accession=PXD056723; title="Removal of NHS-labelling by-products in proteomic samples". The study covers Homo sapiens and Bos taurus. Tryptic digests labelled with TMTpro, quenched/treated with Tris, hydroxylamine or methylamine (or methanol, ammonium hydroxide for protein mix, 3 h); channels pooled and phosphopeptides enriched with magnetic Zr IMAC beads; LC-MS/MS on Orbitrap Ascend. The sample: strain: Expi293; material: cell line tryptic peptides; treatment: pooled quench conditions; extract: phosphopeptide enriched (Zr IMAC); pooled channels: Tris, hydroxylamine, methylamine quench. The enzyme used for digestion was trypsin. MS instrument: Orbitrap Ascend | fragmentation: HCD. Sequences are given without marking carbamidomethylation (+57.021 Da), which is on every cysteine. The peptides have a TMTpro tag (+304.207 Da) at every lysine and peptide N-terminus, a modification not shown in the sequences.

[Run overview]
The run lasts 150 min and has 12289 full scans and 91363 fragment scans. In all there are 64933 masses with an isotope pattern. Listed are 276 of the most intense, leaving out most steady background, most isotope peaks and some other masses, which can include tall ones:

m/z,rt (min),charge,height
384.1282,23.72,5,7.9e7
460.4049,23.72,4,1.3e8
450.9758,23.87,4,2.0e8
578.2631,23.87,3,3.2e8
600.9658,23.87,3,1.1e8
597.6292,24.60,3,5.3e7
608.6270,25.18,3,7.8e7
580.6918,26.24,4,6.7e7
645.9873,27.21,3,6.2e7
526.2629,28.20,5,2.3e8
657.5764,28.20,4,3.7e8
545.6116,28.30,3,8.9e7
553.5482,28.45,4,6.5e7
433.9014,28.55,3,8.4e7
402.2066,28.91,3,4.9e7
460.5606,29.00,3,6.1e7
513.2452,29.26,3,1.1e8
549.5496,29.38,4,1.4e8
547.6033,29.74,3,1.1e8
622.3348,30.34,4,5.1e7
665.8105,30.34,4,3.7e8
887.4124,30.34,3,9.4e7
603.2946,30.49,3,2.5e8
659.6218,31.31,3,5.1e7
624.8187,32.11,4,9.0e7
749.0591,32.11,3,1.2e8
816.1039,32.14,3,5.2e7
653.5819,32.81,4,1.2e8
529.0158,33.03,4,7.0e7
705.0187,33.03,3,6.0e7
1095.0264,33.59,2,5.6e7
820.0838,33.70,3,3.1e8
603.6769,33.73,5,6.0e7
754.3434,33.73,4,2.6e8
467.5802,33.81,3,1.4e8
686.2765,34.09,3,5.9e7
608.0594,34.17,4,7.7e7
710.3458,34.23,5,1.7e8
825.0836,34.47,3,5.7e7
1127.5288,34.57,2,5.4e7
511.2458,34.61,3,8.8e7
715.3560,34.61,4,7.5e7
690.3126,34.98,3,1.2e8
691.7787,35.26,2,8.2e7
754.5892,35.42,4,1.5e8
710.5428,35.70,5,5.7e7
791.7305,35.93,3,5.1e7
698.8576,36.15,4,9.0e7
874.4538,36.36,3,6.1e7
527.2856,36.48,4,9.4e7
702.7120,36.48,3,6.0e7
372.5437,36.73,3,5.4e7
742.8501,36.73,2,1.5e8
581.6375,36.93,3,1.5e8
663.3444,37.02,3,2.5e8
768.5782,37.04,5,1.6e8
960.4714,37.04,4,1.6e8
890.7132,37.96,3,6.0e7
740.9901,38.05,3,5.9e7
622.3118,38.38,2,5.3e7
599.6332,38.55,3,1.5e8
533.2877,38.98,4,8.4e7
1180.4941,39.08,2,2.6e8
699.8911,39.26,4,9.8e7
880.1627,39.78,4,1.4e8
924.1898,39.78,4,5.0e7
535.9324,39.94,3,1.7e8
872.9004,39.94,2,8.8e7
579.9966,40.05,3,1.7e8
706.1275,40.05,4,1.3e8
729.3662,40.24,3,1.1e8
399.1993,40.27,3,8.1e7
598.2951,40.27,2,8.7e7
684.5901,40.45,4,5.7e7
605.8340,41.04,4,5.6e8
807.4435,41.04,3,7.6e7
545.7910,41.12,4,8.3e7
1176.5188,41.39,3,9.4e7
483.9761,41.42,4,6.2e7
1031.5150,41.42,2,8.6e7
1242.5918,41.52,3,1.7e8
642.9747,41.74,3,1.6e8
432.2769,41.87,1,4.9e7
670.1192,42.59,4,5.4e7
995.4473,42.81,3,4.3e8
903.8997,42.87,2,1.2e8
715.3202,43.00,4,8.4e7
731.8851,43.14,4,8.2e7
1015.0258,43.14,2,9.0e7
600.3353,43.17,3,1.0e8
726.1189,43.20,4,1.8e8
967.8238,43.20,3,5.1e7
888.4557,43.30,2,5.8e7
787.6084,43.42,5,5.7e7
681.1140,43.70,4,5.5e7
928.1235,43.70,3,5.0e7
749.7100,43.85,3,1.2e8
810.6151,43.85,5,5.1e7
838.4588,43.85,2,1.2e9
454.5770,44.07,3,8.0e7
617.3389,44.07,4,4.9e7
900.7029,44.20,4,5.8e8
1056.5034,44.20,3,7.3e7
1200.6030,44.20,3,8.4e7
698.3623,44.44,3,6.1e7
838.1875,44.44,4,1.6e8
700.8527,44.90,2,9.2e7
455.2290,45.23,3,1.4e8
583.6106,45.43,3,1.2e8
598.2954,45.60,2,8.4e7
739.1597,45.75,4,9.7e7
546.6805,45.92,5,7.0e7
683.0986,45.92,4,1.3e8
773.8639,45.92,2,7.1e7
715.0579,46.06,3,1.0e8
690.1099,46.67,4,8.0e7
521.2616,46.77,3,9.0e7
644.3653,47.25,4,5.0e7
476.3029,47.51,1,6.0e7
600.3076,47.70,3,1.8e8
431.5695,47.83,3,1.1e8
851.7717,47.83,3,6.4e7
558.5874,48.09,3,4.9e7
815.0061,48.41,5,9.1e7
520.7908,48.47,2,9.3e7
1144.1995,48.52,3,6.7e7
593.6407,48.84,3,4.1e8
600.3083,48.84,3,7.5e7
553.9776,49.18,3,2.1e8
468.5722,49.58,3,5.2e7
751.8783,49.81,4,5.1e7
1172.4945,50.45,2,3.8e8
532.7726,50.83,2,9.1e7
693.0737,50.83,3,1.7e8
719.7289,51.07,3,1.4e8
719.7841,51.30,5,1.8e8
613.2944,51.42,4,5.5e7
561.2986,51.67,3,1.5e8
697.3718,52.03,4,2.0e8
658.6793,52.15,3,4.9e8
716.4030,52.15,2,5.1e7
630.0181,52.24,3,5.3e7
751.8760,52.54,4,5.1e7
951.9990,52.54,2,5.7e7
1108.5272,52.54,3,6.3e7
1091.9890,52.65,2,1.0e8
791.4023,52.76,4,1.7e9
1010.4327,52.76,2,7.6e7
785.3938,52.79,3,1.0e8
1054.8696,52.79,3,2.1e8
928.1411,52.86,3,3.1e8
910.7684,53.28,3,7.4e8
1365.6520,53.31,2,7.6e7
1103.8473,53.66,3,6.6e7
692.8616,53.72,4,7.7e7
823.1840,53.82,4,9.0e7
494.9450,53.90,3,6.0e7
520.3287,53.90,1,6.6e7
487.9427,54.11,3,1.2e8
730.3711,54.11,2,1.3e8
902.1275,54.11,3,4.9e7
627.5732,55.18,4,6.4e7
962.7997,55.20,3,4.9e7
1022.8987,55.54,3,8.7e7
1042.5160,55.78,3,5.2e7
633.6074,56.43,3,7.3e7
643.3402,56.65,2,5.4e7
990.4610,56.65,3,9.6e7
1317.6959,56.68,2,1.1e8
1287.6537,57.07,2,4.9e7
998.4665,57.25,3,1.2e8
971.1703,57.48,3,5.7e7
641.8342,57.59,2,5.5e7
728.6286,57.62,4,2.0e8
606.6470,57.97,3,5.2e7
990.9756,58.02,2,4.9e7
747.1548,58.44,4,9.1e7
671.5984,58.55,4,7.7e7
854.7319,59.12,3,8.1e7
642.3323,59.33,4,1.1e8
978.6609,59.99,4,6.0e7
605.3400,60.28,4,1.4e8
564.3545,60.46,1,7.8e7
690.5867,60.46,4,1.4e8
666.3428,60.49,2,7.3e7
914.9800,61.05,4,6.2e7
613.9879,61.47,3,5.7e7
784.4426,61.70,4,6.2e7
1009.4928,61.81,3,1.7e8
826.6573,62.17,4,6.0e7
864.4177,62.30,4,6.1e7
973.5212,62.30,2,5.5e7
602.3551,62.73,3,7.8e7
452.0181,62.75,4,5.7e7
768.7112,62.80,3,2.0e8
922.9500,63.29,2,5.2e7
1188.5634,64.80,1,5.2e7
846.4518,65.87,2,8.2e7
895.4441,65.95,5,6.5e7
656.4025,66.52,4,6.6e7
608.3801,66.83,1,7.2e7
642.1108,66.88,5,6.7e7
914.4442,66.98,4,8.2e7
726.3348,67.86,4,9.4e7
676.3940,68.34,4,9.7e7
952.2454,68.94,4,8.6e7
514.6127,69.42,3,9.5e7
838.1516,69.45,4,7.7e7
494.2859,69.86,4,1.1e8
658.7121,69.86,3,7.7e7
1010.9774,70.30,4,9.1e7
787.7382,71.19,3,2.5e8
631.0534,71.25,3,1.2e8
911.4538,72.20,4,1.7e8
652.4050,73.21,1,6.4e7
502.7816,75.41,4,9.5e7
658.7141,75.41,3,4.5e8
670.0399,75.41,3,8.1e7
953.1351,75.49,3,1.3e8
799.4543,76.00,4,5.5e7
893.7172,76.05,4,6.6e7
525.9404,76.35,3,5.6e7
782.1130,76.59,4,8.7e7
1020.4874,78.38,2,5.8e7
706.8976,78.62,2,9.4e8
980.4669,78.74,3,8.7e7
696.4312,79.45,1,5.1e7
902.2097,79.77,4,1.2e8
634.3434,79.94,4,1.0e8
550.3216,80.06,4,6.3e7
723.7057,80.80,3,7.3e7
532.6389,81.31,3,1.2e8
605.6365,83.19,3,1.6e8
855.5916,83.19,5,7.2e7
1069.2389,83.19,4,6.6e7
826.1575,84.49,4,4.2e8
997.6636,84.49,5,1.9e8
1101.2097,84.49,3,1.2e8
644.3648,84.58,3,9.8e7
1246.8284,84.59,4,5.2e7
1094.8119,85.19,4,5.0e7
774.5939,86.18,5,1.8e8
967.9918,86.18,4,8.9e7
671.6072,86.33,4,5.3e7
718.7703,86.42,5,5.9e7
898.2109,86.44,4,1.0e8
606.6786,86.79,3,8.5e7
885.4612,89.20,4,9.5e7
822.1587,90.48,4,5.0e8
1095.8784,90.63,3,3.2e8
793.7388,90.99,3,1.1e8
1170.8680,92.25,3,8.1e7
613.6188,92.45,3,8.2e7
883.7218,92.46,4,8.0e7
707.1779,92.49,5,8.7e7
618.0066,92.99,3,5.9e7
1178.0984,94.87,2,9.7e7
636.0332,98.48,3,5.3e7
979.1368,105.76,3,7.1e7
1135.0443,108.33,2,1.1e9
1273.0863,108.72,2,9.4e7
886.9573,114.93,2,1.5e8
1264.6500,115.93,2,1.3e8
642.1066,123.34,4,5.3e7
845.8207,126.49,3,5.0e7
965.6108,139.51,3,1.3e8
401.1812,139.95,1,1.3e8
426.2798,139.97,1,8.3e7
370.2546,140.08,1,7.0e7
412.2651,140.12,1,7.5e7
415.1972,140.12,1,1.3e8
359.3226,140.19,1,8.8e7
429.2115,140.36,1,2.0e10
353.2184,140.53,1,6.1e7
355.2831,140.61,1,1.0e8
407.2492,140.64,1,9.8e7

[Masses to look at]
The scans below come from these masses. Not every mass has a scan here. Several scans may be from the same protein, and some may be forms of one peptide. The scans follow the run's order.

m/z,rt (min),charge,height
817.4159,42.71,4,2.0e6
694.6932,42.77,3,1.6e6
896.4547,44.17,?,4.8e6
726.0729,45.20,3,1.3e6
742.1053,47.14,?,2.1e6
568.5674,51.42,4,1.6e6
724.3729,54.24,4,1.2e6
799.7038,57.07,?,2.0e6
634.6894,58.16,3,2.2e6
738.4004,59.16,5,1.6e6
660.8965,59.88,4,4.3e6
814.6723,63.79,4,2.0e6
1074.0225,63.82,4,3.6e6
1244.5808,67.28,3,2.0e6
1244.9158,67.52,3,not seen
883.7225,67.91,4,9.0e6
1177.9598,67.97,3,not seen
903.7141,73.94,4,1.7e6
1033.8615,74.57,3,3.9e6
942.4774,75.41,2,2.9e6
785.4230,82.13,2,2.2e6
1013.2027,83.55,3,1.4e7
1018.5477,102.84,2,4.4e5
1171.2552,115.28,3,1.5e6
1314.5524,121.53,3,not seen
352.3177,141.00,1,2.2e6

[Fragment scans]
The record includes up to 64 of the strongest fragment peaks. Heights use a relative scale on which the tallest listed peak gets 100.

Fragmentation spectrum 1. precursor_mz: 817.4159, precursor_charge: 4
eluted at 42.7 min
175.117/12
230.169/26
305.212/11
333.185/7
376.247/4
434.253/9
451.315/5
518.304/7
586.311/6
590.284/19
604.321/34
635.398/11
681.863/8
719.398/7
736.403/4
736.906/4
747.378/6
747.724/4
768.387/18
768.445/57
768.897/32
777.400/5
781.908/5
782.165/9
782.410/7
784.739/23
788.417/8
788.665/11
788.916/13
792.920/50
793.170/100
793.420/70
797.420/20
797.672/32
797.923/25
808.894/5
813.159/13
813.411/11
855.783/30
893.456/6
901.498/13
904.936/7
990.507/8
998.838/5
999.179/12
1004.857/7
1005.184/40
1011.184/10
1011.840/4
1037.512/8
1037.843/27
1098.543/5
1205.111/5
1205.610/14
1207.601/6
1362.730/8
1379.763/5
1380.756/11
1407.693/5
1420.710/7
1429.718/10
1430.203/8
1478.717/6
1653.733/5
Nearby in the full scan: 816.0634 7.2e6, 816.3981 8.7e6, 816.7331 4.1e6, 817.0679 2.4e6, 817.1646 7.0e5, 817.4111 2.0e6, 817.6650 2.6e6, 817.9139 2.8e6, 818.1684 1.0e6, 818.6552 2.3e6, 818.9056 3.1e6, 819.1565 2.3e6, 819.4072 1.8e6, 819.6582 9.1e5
Rank 1: ETS[Phospho]PQVKGEEMPAGKDQEASR (75%); ET[Phospho]SPQVKGEEMPAGKDQEASR (15%)
These differ only in where the modification sits.
From: RNA exonuclease 4 (REXO4, Q9GZR2)
Peak identities under the best match: y1 at 175.117 | whole tag at 305.212 | y3 at 333.185 | b1 at 434.253 | y5 at 590.284 | b3-H3PO4 at 604.321 | y10^2 at 681.863 | y11^2 at 747.378 | y15^3 at 747.724 | precursor-H3PO4^4 at 792.920 | precursor-H3PO4^4+i at 793.170 | precursor-H3PO4^4+2i at 793.420 | precursor-NH3^4 at 813.159 | precursor-NH3^4+i at 813.411 | y18^3 at 855.783 | internal PAGKDQ at 901.498 | y14^2 at 904.936

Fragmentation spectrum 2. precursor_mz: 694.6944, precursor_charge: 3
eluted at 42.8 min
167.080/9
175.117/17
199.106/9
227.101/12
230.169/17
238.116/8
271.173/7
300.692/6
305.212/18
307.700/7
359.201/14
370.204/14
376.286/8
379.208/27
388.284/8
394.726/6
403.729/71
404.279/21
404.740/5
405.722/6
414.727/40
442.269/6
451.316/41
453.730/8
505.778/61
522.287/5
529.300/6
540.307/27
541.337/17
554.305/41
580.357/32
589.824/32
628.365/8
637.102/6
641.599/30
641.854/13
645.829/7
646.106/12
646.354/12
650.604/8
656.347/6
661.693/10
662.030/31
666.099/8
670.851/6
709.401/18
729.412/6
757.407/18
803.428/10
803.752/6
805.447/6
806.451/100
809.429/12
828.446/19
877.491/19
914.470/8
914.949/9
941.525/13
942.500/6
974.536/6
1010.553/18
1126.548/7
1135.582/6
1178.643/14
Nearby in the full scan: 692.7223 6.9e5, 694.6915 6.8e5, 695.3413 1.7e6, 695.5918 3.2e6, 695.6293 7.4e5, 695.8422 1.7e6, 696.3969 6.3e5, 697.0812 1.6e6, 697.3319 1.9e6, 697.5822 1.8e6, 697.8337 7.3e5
Rank 1: VHSEAIS[Phospho]PAPEEK (99%)
From: Uncharacterized protein KIAA1671 (KIAA1671, Q9BY89)
Peak identities: internal PE-CO at 199.106 | internal PE at 227.101 | b2^2 at 271.173 | whole tag at 305.212 | b4-H2O^2 at 370.204 | a1 at 376.286 | b4^2 at 379.208 | y4-H2O^2 at 394.726 | y4^2 at 403.729 | b1 at 404.279 | b5-H2O^2 at 405.722 | b5^2 at 414.727 | y1 at 451.316 | b7-H3PO4^2 at 505.778 | y7-H3PO4^2 at 522.287 | b2 at 541.337 | b8-H3PO4^2 at 554.305 | y2 at 580.357 | b9-H3PO4^2 at 589.824 | b3 at 628.365 | precursor-H3PO4^3 at 662.030 | y3 at 709.401 | a4 at 729.412 | b4 at 757.407 | y4 at 806.451 | b5 at 828.446 | y5 at 877.491 | b6 at 941.525 | y6 at 974.536 | b7-H3PO4 at 1010.553 | b9-H3PO4 at 1178.643

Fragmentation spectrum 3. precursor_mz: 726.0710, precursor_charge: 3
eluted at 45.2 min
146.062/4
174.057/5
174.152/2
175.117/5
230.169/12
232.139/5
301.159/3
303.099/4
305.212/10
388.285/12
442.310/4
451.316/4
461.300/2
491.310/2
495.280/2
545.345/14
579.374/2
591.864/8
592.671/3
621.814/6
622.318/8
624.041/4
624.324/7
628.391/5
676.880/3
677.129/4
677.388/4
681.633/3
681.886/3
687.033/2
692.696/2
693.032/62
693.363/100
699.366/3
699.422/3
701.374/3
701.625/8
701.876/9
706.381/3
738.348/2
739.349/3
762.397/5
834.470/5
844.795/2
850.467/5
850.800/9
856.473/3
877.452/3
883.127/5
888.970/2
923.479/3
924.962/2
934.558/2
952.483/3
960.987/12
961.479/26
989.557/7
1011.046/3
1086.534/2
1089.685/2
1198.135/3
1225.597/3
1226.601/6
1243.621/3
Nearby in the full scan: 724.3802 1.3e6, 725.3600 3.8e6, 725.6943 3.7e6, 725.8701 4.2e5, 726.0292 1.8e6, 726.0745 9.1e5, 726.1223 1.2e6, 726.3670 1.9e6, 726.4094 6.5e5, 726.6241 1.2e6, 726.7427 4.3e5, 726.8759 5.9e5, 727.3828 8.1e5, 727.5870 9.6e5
Rank 1: VSPKS[Phospho]PPTDQK (90%)
From: Uncharacterized protein KIAA1671 (KIAA1671, Q9BY89)
Peak identities: whole tag at 305.212 | y1 at 451.316 | b2 at 491.310 | y6^2 at 495.280 | b5-H3PO4^2 at 545.345 | y2 at 579.374 | y6 at 989.557 | b5-H3PO4 at 1089.685

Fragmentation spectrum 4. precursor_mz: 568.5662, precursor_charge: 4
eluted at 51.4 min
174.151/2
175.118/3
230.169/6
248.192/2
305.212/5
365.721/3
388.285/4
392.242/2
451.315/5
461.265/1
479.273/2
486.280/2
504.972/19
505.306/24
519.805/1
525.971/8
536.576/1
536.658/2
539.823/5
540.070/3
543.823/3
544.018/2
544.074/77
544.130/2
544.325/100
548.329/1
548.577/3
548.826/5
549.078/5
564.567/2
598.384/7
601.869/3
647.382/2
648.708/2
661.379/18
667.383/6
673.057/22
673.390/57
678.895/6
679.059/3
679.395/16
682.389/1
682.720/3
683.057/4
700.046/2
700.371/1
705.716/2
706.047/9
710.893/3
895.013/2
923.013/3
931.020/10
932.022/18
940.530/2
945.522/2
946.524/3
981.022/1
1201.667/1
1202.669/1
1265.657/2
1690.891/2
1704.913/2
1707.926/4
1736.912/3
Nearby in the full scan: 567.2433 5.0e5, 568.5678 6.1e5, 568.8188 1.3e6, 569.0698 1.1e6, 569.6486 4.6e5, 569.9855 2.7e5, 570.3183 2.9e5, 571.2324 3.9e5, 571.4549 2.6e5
Rank 1: SSLS[Phospho]PGRGKDFK (80%)
From: Probable ATP-dependent RNA helicase DDX23 (DDX23, Q9BUQ8), if the peptide is right
Peak identities: whole tag at 305.212 | b1 at 392.242 | y1 at 451.315 | b2-H2O at 461.265 | b2 at 479.273 | b7-H3PO4^2 at 486.280 | y8^3 at 504.972 | y8^3+i at 505.306 | precursor-H3PO4^4 at 544.074 | precursor-H3PO4^4+i at 544.325 | y2 at 598.384 | y5^2 at 601.869 | b4-H3PO4 at 661.379

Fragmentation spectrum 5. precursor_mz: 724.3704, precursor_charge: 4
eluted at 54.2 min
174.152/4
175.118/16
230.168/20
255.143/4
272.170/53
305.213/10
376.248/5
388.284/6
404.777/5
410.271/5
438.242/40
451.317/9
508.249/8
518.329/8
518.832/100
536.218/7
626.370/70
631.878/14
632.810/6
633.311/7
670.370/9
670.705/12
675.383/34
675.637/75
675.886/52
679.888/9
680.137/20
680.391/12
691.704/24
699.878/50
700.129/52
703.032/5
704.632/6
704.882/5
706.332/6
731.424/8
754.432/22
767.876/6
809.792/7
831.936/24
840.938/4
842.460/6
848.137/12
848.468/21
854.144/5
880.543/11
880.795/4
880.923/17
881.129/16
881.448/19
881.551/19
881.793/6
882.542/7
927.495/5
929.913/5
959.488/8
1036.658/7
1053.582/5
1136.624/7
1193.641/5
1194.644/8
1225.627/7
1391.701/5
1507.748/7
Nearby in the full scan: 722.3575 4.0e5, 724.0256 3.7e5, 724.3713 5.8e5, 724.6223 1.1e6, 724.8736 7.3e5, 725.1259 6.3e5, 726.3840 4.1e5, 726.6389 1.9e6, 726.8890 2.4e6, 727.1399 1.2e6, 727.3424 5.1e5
Rank 1: AKLDPEPEKAAES[Phospho]PS[Phospho]PR (99%)
From: Uncharacterized protein KIAA1671 (KIAA1671, Q9BY89)
Peak identities: y1 at 175.118 | y2-NH3 at 255.143 | y2 at 272.170 | whole tag at 305.213 | b1 at 376.248 | b2^2 at 404.777 | y4-H3PO4 at 438.242 | b4^2 at 518.832 | y4 at 536.218 | b6^2 at 631.878 | precursor-H3PO4^4 at 699.878 | precursor-H3PO4^4+i at 700.129 | b12^3 at 731.424 | y11-H3PO4^2 at 767.876 | y13-H3PO4^2 at 880.923 | y13^2 at 929.913 | b4 at 1036.658

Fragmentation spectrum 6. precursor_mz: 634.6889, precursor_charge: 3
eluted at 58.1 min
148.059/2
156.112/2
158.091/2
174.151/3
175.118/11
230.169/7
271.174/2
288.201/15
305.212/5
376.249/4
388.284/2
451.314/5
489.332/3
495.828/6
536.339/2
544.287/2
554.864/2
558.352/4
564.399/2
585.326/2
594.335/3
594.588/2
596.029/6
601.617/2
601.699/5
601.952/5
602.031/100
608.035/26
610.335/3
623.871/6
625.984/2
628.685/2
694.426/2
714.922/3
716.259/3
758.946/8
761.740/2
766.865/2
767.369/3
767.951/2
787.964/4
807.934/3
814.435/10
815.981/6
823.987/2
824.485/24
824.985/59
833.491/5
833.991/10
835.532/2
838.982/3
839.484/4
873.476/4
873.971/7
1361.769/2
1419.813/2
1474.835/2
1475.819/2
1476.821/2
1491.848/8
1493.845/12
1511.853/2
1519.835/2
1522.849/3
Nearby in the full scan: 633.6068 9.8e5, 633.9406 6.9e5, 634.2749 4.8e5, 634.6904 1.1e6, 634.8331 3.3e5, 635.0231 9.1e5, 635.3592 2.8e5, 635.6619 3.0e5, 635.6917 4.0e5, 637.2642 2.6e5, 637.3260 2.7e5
Rank 1: ALS[Phospho]KPGTAAELR (99%)
From: Dedicator of cytokinesis protein 9 (DOCK9, Q9BZ29)
Peak identities: y1-NH3 at 158.091 | y1 at 175.118 | y2-NH3 at 271.174 | y2 at 288.201 | whole tag at 305.212 | b1 at 376.249 | b2 at 489.332 | b4-H3PO4^2 at 495.828 | b3-H3PO4 at 558.352 | precursor-H3PO4^3 at 602.031 | y9^2 at 623.871 | precursor-H2O^3 at 628.685 | b9-H3PO4^2 at 694.426 | y11-H3PO4^2 at 714.922 | b10-H3PO4^2 at 758.946 | b10^2 at 807.934 | y8 at 814.435

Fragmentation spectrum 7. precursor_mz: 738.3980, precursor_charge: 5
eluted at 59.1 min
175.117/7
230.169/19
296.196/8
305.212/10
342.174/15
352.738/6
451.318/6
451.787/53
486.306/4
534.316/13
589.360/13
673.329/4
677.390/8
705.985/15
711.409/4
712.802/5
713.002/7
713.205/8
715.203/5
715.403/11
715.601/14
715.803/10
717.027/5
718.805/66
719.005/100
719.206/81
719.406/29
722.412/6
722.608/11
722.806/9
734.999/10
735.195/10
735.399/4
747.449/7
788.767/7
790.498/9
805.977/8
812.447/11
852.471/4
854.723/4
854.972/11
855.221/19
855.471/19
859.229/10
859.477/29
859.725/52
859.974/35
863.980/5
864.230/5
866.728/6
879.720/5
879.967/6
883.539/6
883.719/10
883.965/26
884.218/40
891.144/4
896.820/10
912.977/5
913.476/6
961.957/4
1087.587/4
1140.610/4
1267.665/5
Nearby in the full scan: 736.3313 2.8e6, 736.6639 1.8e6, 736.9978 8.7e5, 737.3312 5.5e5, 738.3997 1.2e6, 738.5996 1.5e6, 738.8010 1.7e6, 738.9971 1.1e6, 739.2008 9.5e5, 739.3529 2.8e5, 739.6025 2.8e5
Rank 1: KFSGFSAKPNNSGEAPSS[Phospho]PTPKR (65%); KFSGFSAKPNNSGEAPS[Phospho]SPTPKR (15%); KFSGFSAKPNNS[Phospho]GEAPSSPTPKR (5%)
These differ only in where the modification sits.
From: DNA ligase 3 (LIG3, P49916)
Peak identities under the best match: y1 at 175.117 | whole tag at 305.212 | y3^2 at 352.738 | y5^2 at 451.787 | b3^2 at 486.306 | b8^3 at 589.360 | precursor-H3PO4^5 at 718.805 | precursor-H3PO4^5+i at 719.005 | precursor-H3PO4^5+2i at 719.206 | precursor-H3PO4^5+3i at 719.406 | precursor-NH3^5 at 734.999 | precursor-NH3^5+i at 735.195 | precursor-NH3^5+2i at 735.399 | b14^3 at 788.767 | b15^3 at 812.447 | b8^2 at 883.539 | y15-H3PO4^2 at 912.977 | y15-H3PO4^2+i at 913.476 | y15^2 at 961.957

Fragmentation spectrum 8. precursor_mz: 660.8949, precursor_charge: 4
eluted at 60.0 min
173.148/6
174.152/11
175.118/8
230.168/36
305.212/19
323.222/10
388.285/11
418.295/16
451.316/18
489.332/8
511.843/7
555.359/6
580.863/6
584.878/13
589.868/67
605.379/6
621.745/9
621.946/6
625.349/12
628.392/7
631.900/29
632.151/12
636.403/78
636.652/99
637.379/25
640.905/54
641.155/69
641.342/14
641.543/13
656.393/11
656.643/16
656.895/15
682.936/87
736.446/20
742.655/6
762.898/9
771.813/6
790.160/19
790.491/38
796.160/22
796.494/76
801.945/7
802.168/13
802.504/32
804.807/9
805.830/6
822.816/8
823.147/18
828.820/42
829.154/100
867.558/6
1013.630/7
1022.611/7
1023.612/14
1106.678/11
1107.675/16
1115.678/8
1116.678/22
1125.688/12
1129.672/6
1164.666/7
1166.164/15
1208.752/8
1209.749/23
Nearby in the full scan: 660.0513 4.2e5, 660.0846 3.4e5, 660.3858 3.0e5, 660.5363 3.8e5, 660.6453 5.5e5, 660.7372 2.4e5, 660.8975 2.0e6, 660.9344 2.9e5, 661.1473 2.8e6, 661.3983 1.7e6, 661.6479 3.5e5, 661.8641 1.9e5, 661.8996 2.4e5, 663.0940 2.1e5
Rank 1: LATKSS[Phospho]PVKVGEK (95%)
From: DNA ligase 3 (LIG3, P49916)
Peak identities: whole tag at 305.212 | b1 at 418.295 | y1 at 451.316 | b2 at 489.332 | b4^2 at 511.843 | b5^2 at 555.359 | y5^2 at 584.878 | b6-H3PO4^2 at 589.868 | precursor-H3PO4^4 at 636.403 | precursor-H3PO4^4+i at 636.652 | y3 at 637.379 | precursor-H2O^4 at 656.393 | precursor-NH3^4 at 656.643 | precursor-NH3^4+i at 656.895 | y7^2 at 682.936 | y4 at 736.446

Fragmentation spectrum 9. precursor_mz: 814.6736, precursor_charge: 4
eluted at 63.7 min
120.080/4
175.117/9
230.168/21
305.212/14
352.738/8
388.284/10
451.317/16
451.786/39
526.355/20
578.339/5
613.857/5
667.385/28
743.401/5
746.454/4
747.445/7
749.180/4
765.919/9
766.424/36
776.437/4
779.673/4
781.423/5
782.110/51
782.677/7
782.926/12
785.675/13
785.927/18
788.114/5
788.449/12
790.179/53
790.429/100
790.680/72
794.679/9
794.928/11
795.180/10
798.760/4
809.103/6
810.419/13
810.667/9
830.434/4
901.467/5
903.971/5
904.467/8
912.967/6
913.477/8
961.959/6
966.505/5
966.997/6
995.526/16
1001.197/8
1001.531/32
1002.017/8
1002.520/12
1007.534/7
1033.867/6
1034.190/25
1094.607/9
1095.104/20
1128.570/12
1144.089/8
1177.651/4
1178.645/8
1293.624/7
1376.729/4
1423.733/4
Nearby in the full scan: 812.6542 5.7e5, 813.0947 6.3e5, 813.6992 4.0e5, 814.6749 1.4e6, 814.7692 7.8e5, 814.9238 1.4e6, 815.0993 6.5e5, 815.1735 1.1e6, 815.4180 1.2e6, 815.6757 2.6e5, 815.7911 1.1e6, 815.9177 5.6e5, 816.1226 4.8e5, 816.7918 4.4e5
Rank 1: FSGFSAKPNNSGEAPSS[Phospho]PTPKR (65%); FSGFSAKPNNSGEAPS[Phospho]SPTPKR (20%)
These differ only in where the modification sits.
From: DNA ligase 3 (LIG3, P49916)
Peak identities under the best match: immonium F at 120.080 | y1 at 175.117 | whole tag at 305.212 | y3^2 at 352.738 | y5^2 at 451.786 | y8-H3PO4^2 at 578.339 | y9-H3PO4^2 at 613.857 | b7^2 at 667.385 | b4 at 743.401 | precursor-H3PO4^4 at 790.179 | precursor-H3PO4^4+i at 790.429 | precursor-H3PO4^4+2i at 790.680 | precursor-NH3^4 at 810.419 | precursor-NH3^4+i at 810.667 | b5 at 830.434 | b6 at 901.467 | y15-H3PO4^2 at 912.967 | y15^2 at 961.959 | b13^2 at 966.505 | b14^2 at 1002.017 | b14^2+i at 1002.520 | b17-H3PO4^2 at 1128.570

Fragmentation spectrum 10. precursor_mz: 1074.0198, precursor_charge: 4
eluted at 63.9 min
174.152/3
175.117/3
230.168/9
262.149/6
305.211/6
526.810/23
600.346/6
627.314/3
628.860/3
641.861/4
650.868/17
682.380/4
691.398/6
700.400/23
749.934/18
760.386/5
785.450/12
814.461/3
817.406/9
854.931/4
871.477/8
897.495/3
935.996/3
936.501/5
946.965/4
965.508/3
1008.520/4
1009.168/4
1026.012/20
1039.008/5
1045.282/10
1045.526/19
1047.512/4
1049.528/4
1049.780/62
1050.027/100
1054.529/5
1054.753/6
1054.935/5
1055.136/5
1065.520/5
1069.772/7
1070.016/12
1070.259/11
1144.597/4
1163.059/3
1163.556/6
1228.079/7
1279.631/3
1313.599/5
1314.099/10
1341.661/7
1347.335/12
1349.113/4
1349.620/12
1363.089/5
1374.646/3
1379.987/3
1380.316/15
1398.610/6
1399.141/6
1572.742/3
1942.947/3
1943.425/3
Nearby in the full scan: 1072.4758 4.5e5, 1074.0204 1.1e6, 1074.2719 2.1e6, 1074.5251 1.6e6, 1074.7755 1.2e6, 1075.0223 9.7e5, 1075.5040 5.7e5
Rank 1: EKADFTVVAGDEGSSTTGGS[Phospho]SEENKGPSGSAVSR (40%); EKADFTVVAGDEGSSTT[Phospho]GGSSEENKGPSGSAVSR (15%); EKADFTVVAGDEGSST[Phospho]TGGSSEENKGPSGSAVSR (15%); EKADFTVVAGDEGSS[Phospho]TTGGSSEENKGPSGSAVSR (5%)
These differ only in where the modification sits.
From: DNA ligase 3 (LIG3, P49916), if the peptide is right
Peak identities under the best match: y1 at 175.117 | y2 at 262.149 | whole tag at 305.211 | b4^2 at 526.810 | b5^2 at 600.346 | b6-H2O^2 at 641.861 | b6^2 at 650.868 | y11^2 at 682.380 | b7-H2O^2 at 691.398 | b7^2 at 700.400 | b8^2 at 749.934 | y8 at 760.386 | b9^2 at 785.450 | y9 at 817.406 | y14^2 at 854.931 | b11^2 at 871.477 | b12^2 at 935.996 | b12^2+i at 936.501 | y19-H3PO4^2 at 1047.512 | precursor-H3PO4^4 at 1049.528 | precursor-NH3^4 at 1069.772 | precursor-NH3^4+i at 1070.016 | precursor-NH3^4+2i at 1070.259 | y22-H3PO4^2 at 1163.059 | y22-H3PO4^2+i at 1163.556 | y25-H3PO4^2 at 1313.599 | y25-H3PO4^2+i at 1314.099 | y26-H3PO4^2 at 1349.113 | y26-H3PO4^2+i at 1349.620

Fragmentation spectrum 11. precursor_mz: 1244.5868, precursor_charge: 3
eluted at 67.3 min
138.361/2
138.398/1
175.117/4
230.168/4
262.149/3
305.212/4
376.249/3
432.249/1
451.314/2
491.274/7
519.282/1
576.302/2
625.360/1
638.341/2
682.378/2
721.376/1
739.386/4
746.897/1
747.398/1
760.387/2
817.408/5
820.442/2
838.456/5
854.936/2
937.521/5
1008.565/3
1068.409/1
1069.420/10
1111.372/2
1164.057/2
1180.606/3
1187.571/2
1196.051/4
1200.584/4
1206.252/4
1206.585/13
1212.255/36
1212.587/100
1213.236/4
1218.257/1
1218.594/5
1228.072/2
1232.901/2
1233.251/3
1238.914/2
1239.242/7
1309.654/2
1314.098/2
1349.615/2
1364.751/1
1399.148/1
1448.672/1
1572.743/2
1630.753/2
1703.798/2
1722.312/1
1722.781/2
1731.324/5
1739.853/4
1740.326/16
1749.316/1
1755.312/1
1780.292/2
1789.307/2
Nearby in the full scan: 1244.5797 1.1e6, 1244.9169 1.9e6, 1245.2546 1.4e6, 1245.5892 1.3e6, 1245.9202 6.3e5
Rank 1: ADFTVVAGDEGSSTTGGS[Phospho]SEENKGPSGSAVSR (30%); ADFTVVAGDEGS[Phospho]STTGGSSEENKGPSGSAVSR (25%); ADFTVVAGDEGSS[Phospho]TTGGSSEENKGPSGSAVSR (20%); ADFTVVAGDEGSST[Phospho]TGGSSEENKGPSGSAVSR (10%)
These differ only in where the modification sits.
From: DNA ligase 3 (LIG3, P49916)
Peak identities under the best match: y1 at 175.117 | y2 at 262.149 | whole tag at 305.212 | b1 at 376.249 | y4 at 432.249 | b2 at 491.274 | y5 at 519.282 | y6 at 576.302 | y10^2 at 625.360 | b3 at 638.341 | y11^2 at 682.378 | b4-H2O at 721.376 | b4 at 739.386 | y12^2 at 746.897 | y12^2+i at 747.398 | y8 at 760.387 | y9 at 817.408 | b5-H2O at 820.442 | b5 at 838.456 | y14^2 at 854.936 | b6 at 937.521 | b7 at 1008.565 | b9 at 1180.606 | precursor-NH3^3 at 1238.914 | precursor-NH3^3+i at 1239.242 | b10 at 1309.654

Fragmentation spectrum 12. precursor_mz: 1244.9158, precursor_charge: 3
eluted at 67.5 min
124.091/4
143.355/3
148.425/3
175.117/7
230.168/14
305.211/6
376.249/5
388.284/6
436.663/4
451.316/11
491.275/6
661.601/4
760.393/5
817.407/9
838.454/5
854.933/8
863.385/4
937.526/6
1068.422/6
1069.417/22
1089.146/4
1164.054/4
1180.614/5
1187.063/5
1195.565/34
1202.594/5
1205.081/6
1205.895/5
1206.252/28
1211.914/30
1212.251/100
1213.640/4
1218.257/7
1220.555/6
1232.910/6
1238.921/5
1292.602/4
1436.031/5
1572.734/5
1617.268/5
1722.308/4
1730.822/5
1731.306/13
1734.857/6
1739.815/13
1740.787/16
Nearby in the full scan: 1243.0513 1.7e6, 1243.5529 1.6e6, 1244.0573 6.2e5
Rank 1: ADFTVVAGDEGSSTTGGS[Phospho]SEENKGPSGSAVSR isolated at M+1 (25%); ADFTVVAGDEGS[Phospho]STTGGSSEENKGPSGSAVSR isolated at M+1 (20%); ADFTVVAGDEGSS[Phospho]TTGGSSEENKGPSGSAVSR isolated at M+1 (20%); ADFTVVAGDEGSST[Phospho]TGGSSEENKGPSGSAVSR isolated at M+1 (10%)
These differ only in where the modification sits.
From: DNA ligase 3 (LIG3, P49916), if the peptide is right
Peak identities under the best match: y1 at 175.117 | whole tag at 305.211 | b1 at 376.249 | b2 at 491.275 | y8 at 760.393 | y9 at 817.407 | b5 at 838.454 | y14^2 at 854.933 | b6 at 937.526 | b9 at 1180.614 | precursor-H3PO4^3 at 1211.914 | precursor-H3PO4^3+i at 1212.251 | precursor-NH3^3 at 1238.921

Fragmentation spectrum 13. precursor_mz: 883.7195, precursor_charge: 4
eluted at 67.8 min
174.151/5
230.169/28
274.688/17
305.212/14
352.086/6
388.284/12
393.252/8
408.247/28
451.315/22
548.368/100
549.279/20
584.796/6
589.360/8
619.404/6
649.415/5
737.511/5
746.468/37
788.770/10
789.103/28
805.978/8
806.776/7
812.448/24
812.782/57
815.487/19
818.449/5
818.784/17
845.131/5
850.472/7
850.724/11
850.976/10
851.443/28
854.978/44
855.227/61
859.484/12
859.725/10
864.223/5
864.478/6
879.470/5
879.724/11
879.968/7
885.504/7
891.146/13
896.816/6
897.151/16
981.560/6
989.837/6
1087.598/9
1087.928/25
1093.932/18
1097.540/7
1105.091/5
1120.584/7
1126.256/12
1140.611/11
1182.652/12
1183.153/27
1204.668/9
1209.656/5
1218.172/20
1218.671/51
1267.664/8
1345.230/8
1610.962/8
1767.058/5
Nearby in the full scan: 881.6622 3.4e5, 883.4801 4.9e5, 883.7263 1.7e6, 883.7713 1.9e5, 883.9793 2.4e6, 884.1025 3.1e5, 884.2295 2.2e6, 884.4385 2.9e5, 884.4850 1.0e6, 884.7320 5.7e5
Rank 1: KFSGFSAKPNNSGEAPSS[Phospho]PTPK (90%)
From: DNA ligase 3 (LIG3, P49916)
Peak identities: y2^2 at 274.688 | whole tag at 305.212 | internal PSS[Phospho] at 352.086 | y5-H3PO4^2 at 408.247 | y1 at 451.315 | y2 at 548.368 | y7^2 at 549.279 | y8^2 at 584.796 | b8^3 at 589.360 | y3 at 649.415 | b1 at 737.511 | y4 at 746.468 | b14^3 at 788.770 | b14^3+i at 789.103 | b15^3 at 812.448 | b15^3+i at 812.782 | y5-H3PO4 at 815.487 | precursor-NH3^4 at 879.470 | precursor-NH3^4+i at 879.724 | precursor-NH3^4+2i at 879.968 | y7 at 1097.540 | b14^2 at 1182.652 | b14^2+i at 1183.153 | b15-NH3^2 at 1209.656 | b15^2 at 1218.172 | b15^2+i at 1218.671

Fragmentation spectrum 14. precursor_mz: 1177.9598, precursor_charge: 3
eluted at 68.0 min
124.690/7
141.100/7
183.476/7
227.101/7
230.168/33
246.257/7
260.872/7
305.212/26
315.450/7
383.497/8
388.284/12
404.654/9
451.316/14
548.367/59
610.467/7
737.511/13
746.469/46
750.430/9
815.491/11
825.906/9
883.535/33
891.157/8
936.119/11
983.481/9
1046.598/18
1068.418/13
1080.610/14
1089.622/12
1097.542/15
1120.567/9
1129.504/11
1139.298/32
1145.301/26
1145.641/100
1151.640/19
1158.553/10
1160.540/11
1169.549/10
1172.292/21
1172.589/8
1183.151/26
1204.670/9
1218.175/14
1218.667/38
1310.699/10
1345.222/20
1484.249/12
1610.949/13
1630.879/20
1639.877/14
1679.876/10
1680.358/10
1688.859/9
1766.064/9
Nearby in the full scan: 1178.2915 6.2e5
The same neutral mass as scan 13, at another charge and at about the same time. Recurring here: scan 13's b1, b15^2, y1, y2, y4 and y7.
Rank 1: KFSGFSAKPNNSGEAPSS[Phospho]PTPK (85%)
From: DNA ligase 3 (LIG3, P49916)
Peak identities: whole tag at 305.212 | y1 at 451.316 | y2 at 548.367 | b1 at 737.511 | y4 at 746.469 | y5-H3PO4 at 815.491 | b8^2 at 883.535 | y6-NH3 at 983.481 | b12-H2O^2 at 1080.610 | b12^2 at 1089.622 | y7 at 1097.542 | precursor-H3PO4^3 at 1145.301 | precursor-H3PO4^3+i at 1145.641 | precursor-NH3^3 at 1172.292 | b15^2 at 1218.175 | b15^2+i at 1218.667 | b20-NH3^2 at 1484.249 | b8 at 1766.064

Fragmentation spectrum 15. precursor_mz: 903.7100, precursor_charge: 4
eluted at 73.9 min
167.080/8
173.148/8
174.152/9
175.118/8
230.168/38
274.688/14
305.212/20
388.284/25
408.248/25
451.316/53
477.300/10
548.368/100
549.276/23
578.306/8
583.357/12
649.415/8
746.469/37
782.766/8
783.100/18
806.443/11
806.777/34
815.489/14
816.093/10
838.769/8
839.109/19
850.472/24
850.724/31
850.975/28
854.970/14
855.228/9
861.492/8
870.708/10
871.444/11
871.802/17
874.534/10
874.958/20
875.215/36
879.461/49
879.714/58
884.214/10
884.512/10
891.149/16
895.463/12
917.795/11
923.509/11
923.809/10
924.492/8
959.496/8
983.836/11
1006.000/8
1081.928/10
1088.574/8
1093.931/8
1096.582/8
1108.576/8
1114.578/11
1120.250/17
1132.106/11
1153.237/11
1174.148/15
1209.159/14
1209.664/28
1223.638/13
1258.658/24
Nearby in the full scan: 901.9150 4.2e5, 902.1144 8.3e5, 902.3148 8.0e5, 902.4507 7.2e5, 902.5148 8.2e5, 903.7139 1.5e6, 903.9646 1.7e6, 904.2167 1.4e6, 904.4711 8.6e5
Against scan 14, the neutral mass is about 79.95 Da heavier. Recurring here: that scan's y1, y2 and y4. Shifted by that mass, divided by the ion's charge: scan 14's b8^2 to 923.509.
Rank 1: KFS[Phospho]GFSAKPNNSGEAPSS[Phospho]PTPK (75%); KFSGFS[Phospho]AKPNNSGEAPSS[Phospho]PTPK (15%)
These differ only in where the modification sits.
From: DNA ligase 3 (LIG3, P49916)
Peak identities under the best match: y2^2 at 274.688 | whole tag at 305.212 | y5-H3PO4^2 at 408.248 | y1 at 451.316 | b3-H3PO4^2 at 477.300 | y2 at 548.368 | y7^2 at 549.276 | y3 at 649.415 | y4 at 746.469 | y5-H3PO4 at 815.489 | b15^3 at 839.109 | b8-H3PO4^2 at 874.534 | b8^2 at 923.509 | b15-H3PO4^2 at 1209.159 | b15-H3PO4^2+i at 1209.664

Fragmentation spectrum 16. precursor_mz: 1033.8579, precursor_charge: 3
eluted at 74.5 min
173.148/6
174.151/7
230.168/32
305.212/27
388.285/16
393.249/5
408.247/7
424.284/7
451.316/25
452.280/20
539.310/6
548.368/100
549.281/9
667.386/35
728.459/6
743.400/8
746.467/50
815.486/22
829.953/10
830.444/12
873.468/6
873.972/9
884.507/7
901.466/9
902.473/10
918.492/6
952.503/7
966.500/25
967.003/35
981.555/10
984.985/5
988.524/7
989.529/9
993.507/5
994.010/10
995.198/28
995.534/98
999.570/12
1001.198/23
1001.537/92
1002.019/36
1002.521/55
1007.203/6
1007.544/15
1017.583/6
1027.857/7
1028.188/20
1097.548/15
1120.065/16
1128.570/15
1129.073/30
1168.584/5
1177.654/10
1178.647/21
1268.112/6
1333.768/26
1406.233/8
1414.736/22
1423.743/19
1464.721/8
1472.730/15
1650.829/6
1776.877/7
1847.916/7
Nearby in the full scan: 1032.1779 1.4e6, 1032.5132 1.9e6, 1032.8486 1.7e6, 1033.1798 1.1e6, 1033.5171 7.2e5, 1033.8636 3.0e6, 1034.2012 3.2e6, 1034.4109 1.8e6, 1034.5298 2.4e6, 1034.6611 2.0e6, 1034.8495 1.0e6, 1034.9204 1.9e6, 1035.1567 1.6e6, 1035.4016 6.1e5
Relative to scan 13, this peptide measures about 432.30 Da lighter. The peaks in common include scan 13's y1, y2, y4, y7 and y7^2. Moved by the same mass, divided by the ion's charge: that scan's b14^2 to 966.500 (b13^2 here), b15^2 to 1002.019 (b14^2 here).
Rank 1: FSGFSAKPNNSGEAPSS[Phospho]PTPK (98%)
From: DNA ligase 3 (LIG3, P49916)
Peak identities: whole tag at 305.212 | y5-H3PO4^2 at 408.247 | a1 at 424.284 | y1 at 451.316 | b1 at 452.280 | b2 at 539.310 | y2 at 548.368 | y7^2 at 549.281 | b7^2 at 667.386 | y4-H2O at 728.459 | b4 at 743.400 | y4 at 746.467 | y5-H3PO4 at 815.486 | b10^2 at 829.953 | b11^2 at 873.468 | b11^2+i at 873.972 | b6 at 901.466 | b6+i at 902.473 | b13^2 at 966.500 | b13^2+i at 967.003 | b14-NH3^2 at 993.507 | b14-NH3^2+i at 994.010 | y7-H3PO4 at 999.570 | precursor-H3PO4^3 at 1001.198 | b14^2 at 1002.019 | b14^2+i at 1002.521 | precursor-H2O^3 at 1027.857 | precursor-NH3^3 at 1028.188 | y7 at 1097.548 | b17-H3PO4^2 at 1128.570 | b17-H3PO4^2+i at 1129.073 | y8 at 1168.584 | b7 at 1333.768

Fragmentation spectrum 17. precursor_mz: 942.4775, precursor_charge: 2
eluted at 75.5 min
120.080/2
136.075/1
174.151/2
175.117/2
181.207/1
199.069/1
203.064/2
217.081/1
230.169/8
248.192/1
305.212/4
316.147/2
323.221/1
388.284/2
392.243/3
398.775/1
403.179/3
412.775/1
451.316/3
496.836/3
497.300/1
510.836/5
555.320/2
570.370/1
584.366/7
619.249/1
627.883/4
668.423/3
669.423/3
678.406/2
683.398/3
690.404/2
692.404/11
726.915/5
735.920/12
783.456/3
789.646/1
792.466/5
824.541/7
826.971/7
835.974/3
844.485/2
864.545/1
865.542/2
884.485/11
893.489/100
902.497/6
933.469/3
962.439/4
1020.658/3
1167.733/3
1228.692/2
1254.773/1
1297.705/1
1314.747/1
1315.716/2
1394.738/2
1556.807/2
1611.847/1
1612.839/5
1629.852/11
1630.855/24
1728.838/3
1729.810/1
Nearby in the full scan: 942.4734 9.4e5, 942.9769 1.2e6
Rank 1: SKPVFSESLS[Phospho]D (50%); SKPVFSES[Phospho]LSD (45%)
These differ only in where the modification sits.
From: Mitochondrial import inner membrane translocase subunit Tim8 A (TIMM8A, O60220)
Peak identities under the best match: immonium F at 120.080 | internal SE-H2O at 199.069 | y2-H3PO4 at 203.064 | internal SE at 217.081 | whole tag at 305.212 | y3-H3PO4 at 316.147 | b1 at 392.243 | y4-H3PO4 at 403.179 | b5^2 at 584.366 | y6-H3PO4 at 619.249 | b6^2 at 627.883 | b7-H2O^2 at 683.398 | b7^2 at 692.404 | b8-H2O^2 at 726.915 | b8^2 at 735.920 | b9-H2O^2 at 783.456 | b9^2 at 792.466 | b2 at 824.541 | b10-H3PO4^2 at 826.971 | precursor-H3PO4^2 at 893.489 | precursor-H2O^2 at 933.469 | y9-H3PO4 at 962.439 | b4 at 1020.658 | b5 at 1167.733 | b6 at 1254.773 | y10-H3PO4 at 1394.738

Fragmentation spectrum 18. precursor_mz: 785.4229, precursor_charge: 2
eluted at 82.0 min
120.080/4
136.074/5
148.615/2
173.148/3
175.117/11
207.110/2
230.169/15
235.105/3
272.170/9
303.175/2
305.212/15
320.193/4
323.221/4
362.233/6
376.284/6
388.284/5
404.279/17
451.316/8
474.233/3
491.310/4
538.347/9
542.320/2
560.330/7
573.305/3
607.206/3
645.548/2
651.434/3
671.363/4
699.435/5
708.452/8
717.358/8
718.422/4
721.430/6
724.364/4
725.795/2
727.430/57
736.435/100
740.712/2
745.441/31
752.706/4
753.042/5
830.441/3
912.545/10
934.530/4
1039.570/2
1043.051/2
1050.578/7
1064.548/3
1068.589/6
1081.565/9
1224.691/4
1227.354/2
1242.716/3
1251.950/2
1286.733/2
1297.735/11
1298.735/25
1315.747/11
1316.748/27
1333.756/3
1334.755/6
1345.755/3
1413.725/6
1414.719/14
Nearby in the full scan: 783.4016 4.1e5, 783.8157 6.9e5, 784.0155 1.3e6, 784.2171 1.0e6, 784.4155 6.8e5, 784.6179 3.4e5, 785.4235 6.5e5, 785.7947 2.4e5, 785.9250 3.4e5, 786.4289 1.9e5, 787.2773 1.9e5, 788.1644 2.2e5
Rank 1: VSS[Phospho]GFGLSK (99%)
From: WD repeat and FYVE domain-containing protein 3 (WDFY3, Q8IZQ1)
Peak identities: immonium F at 120.080 | whole tag at 305.212 | a1 at 376.284 | b1 at 404.279 | y1 at 451.316 | b2 at 491.310 | y2 at 538.347 | b3-H3PO4 at 560.330 | y3 at 651.434 | y4 at 708.452 | precursor-H3PO4^2 at 736.435 | y6 at 912.545 | b7-H3PO4 at 934.530 | y8-H3PO4 at 1068.589

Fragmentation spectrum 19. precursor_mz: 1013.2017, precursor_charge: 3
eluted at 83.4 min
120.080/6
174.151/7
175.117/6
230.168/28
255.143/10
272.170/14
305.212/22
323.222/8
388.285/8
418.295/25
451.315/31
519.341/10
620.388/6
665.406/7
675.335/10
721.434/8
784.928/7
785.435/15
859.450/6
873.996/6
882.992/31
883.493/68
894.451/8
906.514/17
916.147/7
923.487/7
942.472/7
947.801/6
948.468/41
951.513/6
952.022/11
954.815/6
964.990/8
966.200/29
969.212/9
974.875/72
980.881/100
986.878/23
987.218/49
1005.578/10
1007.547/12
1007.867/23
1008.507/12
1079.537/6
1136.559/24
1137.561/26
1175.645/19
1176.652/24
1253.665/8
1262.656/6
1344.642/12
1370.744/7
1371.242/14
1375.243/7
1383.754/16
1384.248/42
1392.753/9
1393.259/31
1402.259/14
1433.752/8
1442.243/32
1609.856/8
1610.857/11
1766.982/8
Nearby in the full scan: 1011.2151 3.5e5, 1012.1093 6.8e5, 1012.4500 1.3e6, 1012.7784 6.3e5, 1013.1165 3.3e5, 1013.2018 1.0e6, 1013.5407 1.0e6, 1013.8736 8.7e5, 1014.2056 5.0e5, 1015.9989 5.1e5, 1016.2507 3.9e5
Rank 1: LTTTGQVTS[Phospho]PVKGASFVTSTNPR (85%); LTTTGQVT[Phospho]SPVKGASFVTSTNPR (15%)
These differ only in where the modification sits.
From: DNA ligase 3 (LIG3, P49916)
Peak identities under the best match: immonium F at 120.080 | y1 at 175.117 | y2-NH3 at 255.143 | y2 at 272.170 | whole tag at 305.212 | b1 at 418.295 | b2 at 519.341 | b3 at 620.388 | y6 at 675.335 | b4 at 721.434 | y12^2 at 784.928 | y14^2 at 882.992 | b6 at 906.514 | b7 at 1005.578 | y9 at 1008.507 | y10 at 1079.537 | y11 at 1136.559 | y11+i at 1137.561 | b9-H3PO4 at 1175.645 | b9-H3PO4+i at 1176.652

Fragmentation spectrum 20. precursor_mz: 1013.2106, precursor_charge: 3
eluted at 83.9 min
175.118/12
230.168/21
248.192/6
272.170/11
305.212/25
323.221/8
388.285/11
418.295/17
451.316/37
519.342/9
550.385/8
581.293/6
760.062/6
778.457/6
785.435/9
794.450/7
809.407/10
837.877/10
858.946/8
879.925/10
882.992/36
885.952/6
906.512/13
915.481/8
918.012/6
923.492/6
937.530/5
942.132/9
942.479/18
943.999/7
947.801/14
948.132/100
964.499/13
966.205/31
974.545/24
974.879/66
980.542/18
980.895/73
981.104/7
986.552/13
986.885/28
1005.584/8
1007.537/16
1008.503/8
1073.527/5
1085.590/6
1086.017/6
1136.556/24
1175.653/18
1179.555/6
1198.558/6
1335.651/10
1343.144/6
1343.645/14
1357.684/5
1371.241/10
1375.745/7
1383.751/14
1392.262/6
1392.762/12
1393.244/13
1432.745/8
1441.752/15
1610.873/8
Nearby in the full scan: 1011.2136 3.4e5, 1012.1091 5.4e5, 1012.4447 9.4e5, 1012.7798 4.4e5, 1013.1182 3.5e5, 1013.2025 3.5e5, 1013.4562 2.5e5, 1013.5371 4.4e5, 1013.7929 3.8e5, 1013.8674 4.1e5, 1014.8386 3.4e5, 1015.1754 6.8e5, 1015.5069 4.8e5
The same precursor as scan 19 and at about the same time. Recurring here: that scan's b2, b6, b7, y1, y2, y9, y11 and y14^2.
Rank 1: LTTTGQVTS[Phospho]PVKGASFVTSTNPR (80%); LTTTGQVT[Phospho]SPVKGASFVTSTNPR (10%)
These differ only in where the modification sits.
From: DNA ligase 3 (LIG3, P49916)
Peak identities under the best match: y1 at 175.118 | y2 at 272.170 | whole tag at 305.212 | b1 at 418.295 | b2 at 519.342 | b5 at 778.457 | y14^2 at 882.992 | b6 at 906.512 | precursor-H3PO4^3 at 980.542 | b7 at 1005.584 | precursor-NH3^3 at 1007.537 | y9 at 1008.503 | y11 at 1136.556 | b9-H3PO4 at 1175.653

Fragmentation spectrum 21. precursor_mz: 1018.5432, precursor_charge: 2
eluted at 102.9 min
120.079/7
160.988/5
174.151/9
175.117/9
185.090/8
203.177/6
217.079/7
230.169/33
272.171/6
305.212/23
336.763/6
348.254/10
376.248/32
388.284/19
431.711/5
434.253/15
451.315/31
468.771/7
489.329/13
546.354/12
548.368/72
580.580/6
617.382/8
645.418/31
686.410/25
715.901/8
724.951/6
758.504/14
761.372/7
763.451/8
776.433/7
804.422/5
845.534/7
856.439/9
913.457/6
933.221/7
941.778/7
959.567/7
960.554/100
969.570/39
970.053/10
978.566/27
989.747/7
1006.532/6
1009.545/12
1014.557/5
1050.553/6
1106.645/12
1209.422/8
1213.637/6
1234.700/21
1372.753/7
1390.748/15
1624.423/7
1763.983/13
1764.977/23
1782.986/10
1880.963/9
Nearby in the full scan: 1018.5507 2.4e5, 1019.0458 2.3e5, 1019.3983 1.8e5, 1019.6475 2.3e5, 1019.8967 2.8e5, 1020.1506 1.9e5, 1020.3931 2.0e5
Rank 1: ALGVISNFQSS[Phospho]PK (98%)
From: Transmembrane and coiled-coil domains protein 1 (TMCC1, O94876)
Peak identities: immonium F at 120.079 | whole tag at 305.212 | a1 at 348.254 | b1 at 376.248 | y1 at 451.315 | b2 at 489.329 | b3 at 546.354 | y2 at 548.368 | y3-H3PO4 at 617.382 | b4 at 645.418 | b5 at 758.504 | b6 at 845.534 | b7 at 959.567 | precursor-H3PO4^2 at 969.570 | precursor-H2O^2 at 1009.545 | b8 at 1106.645 | b9 at 1234.700 | b11-H3PO4 at 1390.748

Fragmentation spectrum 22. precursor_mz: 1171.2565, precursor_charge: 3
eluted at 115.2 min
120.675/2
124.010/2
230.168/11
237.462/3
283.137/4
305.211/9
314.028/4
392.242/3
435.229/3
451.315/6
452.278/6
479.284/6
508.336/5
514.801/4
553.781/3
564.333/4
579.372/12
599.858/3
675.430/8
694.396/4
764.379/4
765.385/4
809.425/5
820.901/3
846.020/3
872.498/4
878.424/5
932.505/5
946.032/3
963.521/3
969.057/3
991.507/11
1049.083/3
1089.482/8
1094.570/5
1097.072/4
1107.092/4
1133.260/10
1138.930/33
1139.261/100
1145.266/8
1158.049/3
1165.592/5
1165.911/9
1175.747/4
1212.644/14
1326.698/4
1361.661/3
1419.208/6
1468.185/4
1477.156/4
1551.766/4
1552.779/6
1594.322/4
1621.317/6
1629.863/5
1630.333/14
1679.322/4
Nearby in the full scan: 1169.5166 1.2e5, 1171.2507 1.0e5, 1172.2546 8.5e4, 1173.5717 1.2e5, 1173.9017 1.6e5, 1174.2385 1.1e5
Rank 1: FGS[Phospho]ADNIPNLKDSLEEGQVDDAGK (90%)
From: Transmembrane and coiled-coil domains protein 1 (TMCC1, O94876)
Peak identities: whole tag at 305.211 | y1 at 451.315 | b1 at 452.278 | y2 at 508.336 | y3 at 579.372 | y4 at 694.396 | b5-H3PO4 at 764.379 | y5 at 809.425 | b6-H3PO4 at 878.424 | b7-H3PO4 at 991.507 | b7 at 1089.482 | y12 at 1551.766 | y12+i at 1552.779

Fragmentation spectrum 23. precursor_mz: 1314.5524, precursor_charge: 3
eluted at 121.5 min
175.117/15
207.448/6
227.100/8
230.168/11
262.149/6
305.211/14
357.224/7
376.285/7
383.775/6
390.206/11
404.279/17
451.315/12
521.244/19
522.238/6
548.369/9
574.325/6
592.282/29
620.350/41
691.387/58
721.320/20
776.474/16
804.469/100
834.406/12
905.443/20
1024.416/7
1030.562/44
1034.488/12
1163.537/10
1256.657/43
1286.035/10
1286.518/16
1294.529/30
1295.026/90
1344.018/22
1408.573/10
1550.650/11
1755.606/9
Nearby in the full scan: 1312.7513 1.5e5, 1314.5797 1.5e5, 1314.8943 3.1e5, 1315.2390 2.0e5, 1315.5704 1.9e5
Rank 1: VTDALPEPEPPGAMAAS[Phospho]EDEEEEEEALEAMQSR (90%)
From: Charged multivesicular body protein 3 (CHMP3, Q9Y3E7)
Peak identities: y1 at 175.117 | internal PE at 227.100 | y2 at 262.149 | whole tag at 305.211 | a1 at 376.285 | y3 at 390.206 | b1 at 404.279 | y4 at 521.244 | y5 at 592.282 | b3 at 620.350 | b4 at 691.387 | y6 at 721.320 | a5 at 776.474 | b5 at 804.469 | y7 at 834.406 | y8 at 905.443 | b7 at 1030.562 | y9 at 1034.488 | y10 at 1163.537 | b9 at 1256.657 | y24-H3PO4^2 at 1294.529 | y24-H3PO4^2+i at 1295.026 | y13 at 1550.650

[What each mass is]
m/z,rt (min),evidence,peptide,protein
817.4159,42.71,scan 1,ETS[Phospho]PQVKGEEMPAGKDQEASR (site uncertain),REXO4
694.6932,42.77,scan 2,VHSEAIS[Phospho]PAPEEK,KIAA1671
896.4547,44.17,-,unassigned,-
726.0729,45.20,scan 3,VSPKS[Phospho]PPTDQK,KIAA1671
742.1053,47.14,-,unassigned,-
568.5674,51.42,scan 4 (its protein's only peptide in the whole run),SSLS[Phospho]PGRGKDFK (uncertain),"DDX23, if the peptide is right (rests on one peptide)"
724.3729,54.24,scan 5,AKLDPEPEKAAES[Phospho]PS[Phospho]PR,KIAA1671
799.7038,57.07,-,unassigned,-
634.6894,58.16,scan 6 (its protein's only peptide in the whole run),ALS[Phospho]KPGTAAELR,DOCK9 (rests on one peptide)
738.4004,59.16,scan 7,KFSGFSAKPNNSGEAPSS[Phospho]PTPKR (site uncertain),LIG3
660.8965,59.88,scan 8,LATKSS[Phospho]PVKVGEK,LIG3
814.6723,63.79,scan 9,FSGFSAKPNNSGEAPSS[Phospho]PTPKR (site uncertain),LIG3
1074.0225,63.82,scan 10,EKADFTVVAGDEGSSTTGGS[Phospho]SEENKGPSGSAVSR (only a guess),"LIG3, if the peptide is right"
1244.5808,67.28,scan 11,ADFTVVAGDEGSSTTGGS[Phospho]SEENKGPSGSAVSR (site uncertain),LIG3
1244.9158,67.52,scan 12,ADFTVVAGDEGSSTTGGS[Phospho]SEENKGPSGSAVSR isolated at M+1 (only a guess),"LIG3, if the peptide is right"
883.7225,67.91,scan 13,KFSGFSAKPNNSGEAPSS[Phospho]PTPK,LIG3
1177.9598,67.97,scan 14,KFSGFSAKPNNSGEAPSS[Phospho]PTPK,LIG3
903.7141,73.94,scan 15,KFS[Phospho]GFSAKPNNSGEAPSS[Phospho]PTPK (site uncertain),LIG3
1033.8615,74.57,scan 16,FSGFSAKPNNSGEAPSS[Phospho]PTPK,LIG3
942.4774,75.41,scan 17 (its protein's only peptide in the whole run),SKPVFSESLS[Phospho]D (site uncertain),TIMM8A (rests on one peptide)
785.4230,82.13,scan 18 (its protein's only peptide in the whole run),VSS[Phospho]GFGLSK,WDFY3 (rests on one peptide)
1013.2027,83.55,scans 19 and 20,LTTTGQVTS[Phospho]PVKGASFVTSTNPR (site uncertain),LIG3
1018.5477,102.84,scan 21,ALGVISNFQSS[Phospho]PK,TMCC1
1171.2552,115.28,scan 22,FGS[Phospho]ADNIPNLKDSLEEGQVDDAGK,TMCC1
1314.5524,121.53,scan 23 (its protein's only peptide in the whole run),VTDALPEPEPPGAMAAS[Phospho]EDEEEEEEALEAMQSR,CHMP3 (rests on one peptide)
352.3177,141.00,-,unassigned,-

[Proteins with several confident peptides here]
- Scans 2, 3 and 5: 3 peptides of Uncharacterized protein KIAA1671 (KIAA1671, Q9BY89). These scans cover residues 390-406, 743-755 and 1362-1372 of its 1806 residues.
- Scans 7, 8, 9, 11, 13, 14, 15, 16, 19 and 20: 7 peptides of DNA ligase 3 (LIG3, P49916). These scans cover residues 202-247, 836-867 and 908-920 of its 1009 residues. Scans 10 and 12 may belong here too.
- Scans 21 and 22: 2 peptides of Transmembrane and coiled-coil domains protein 1 (TMCC1, O94876). These scans cover residues 380-416 of its 653 residues.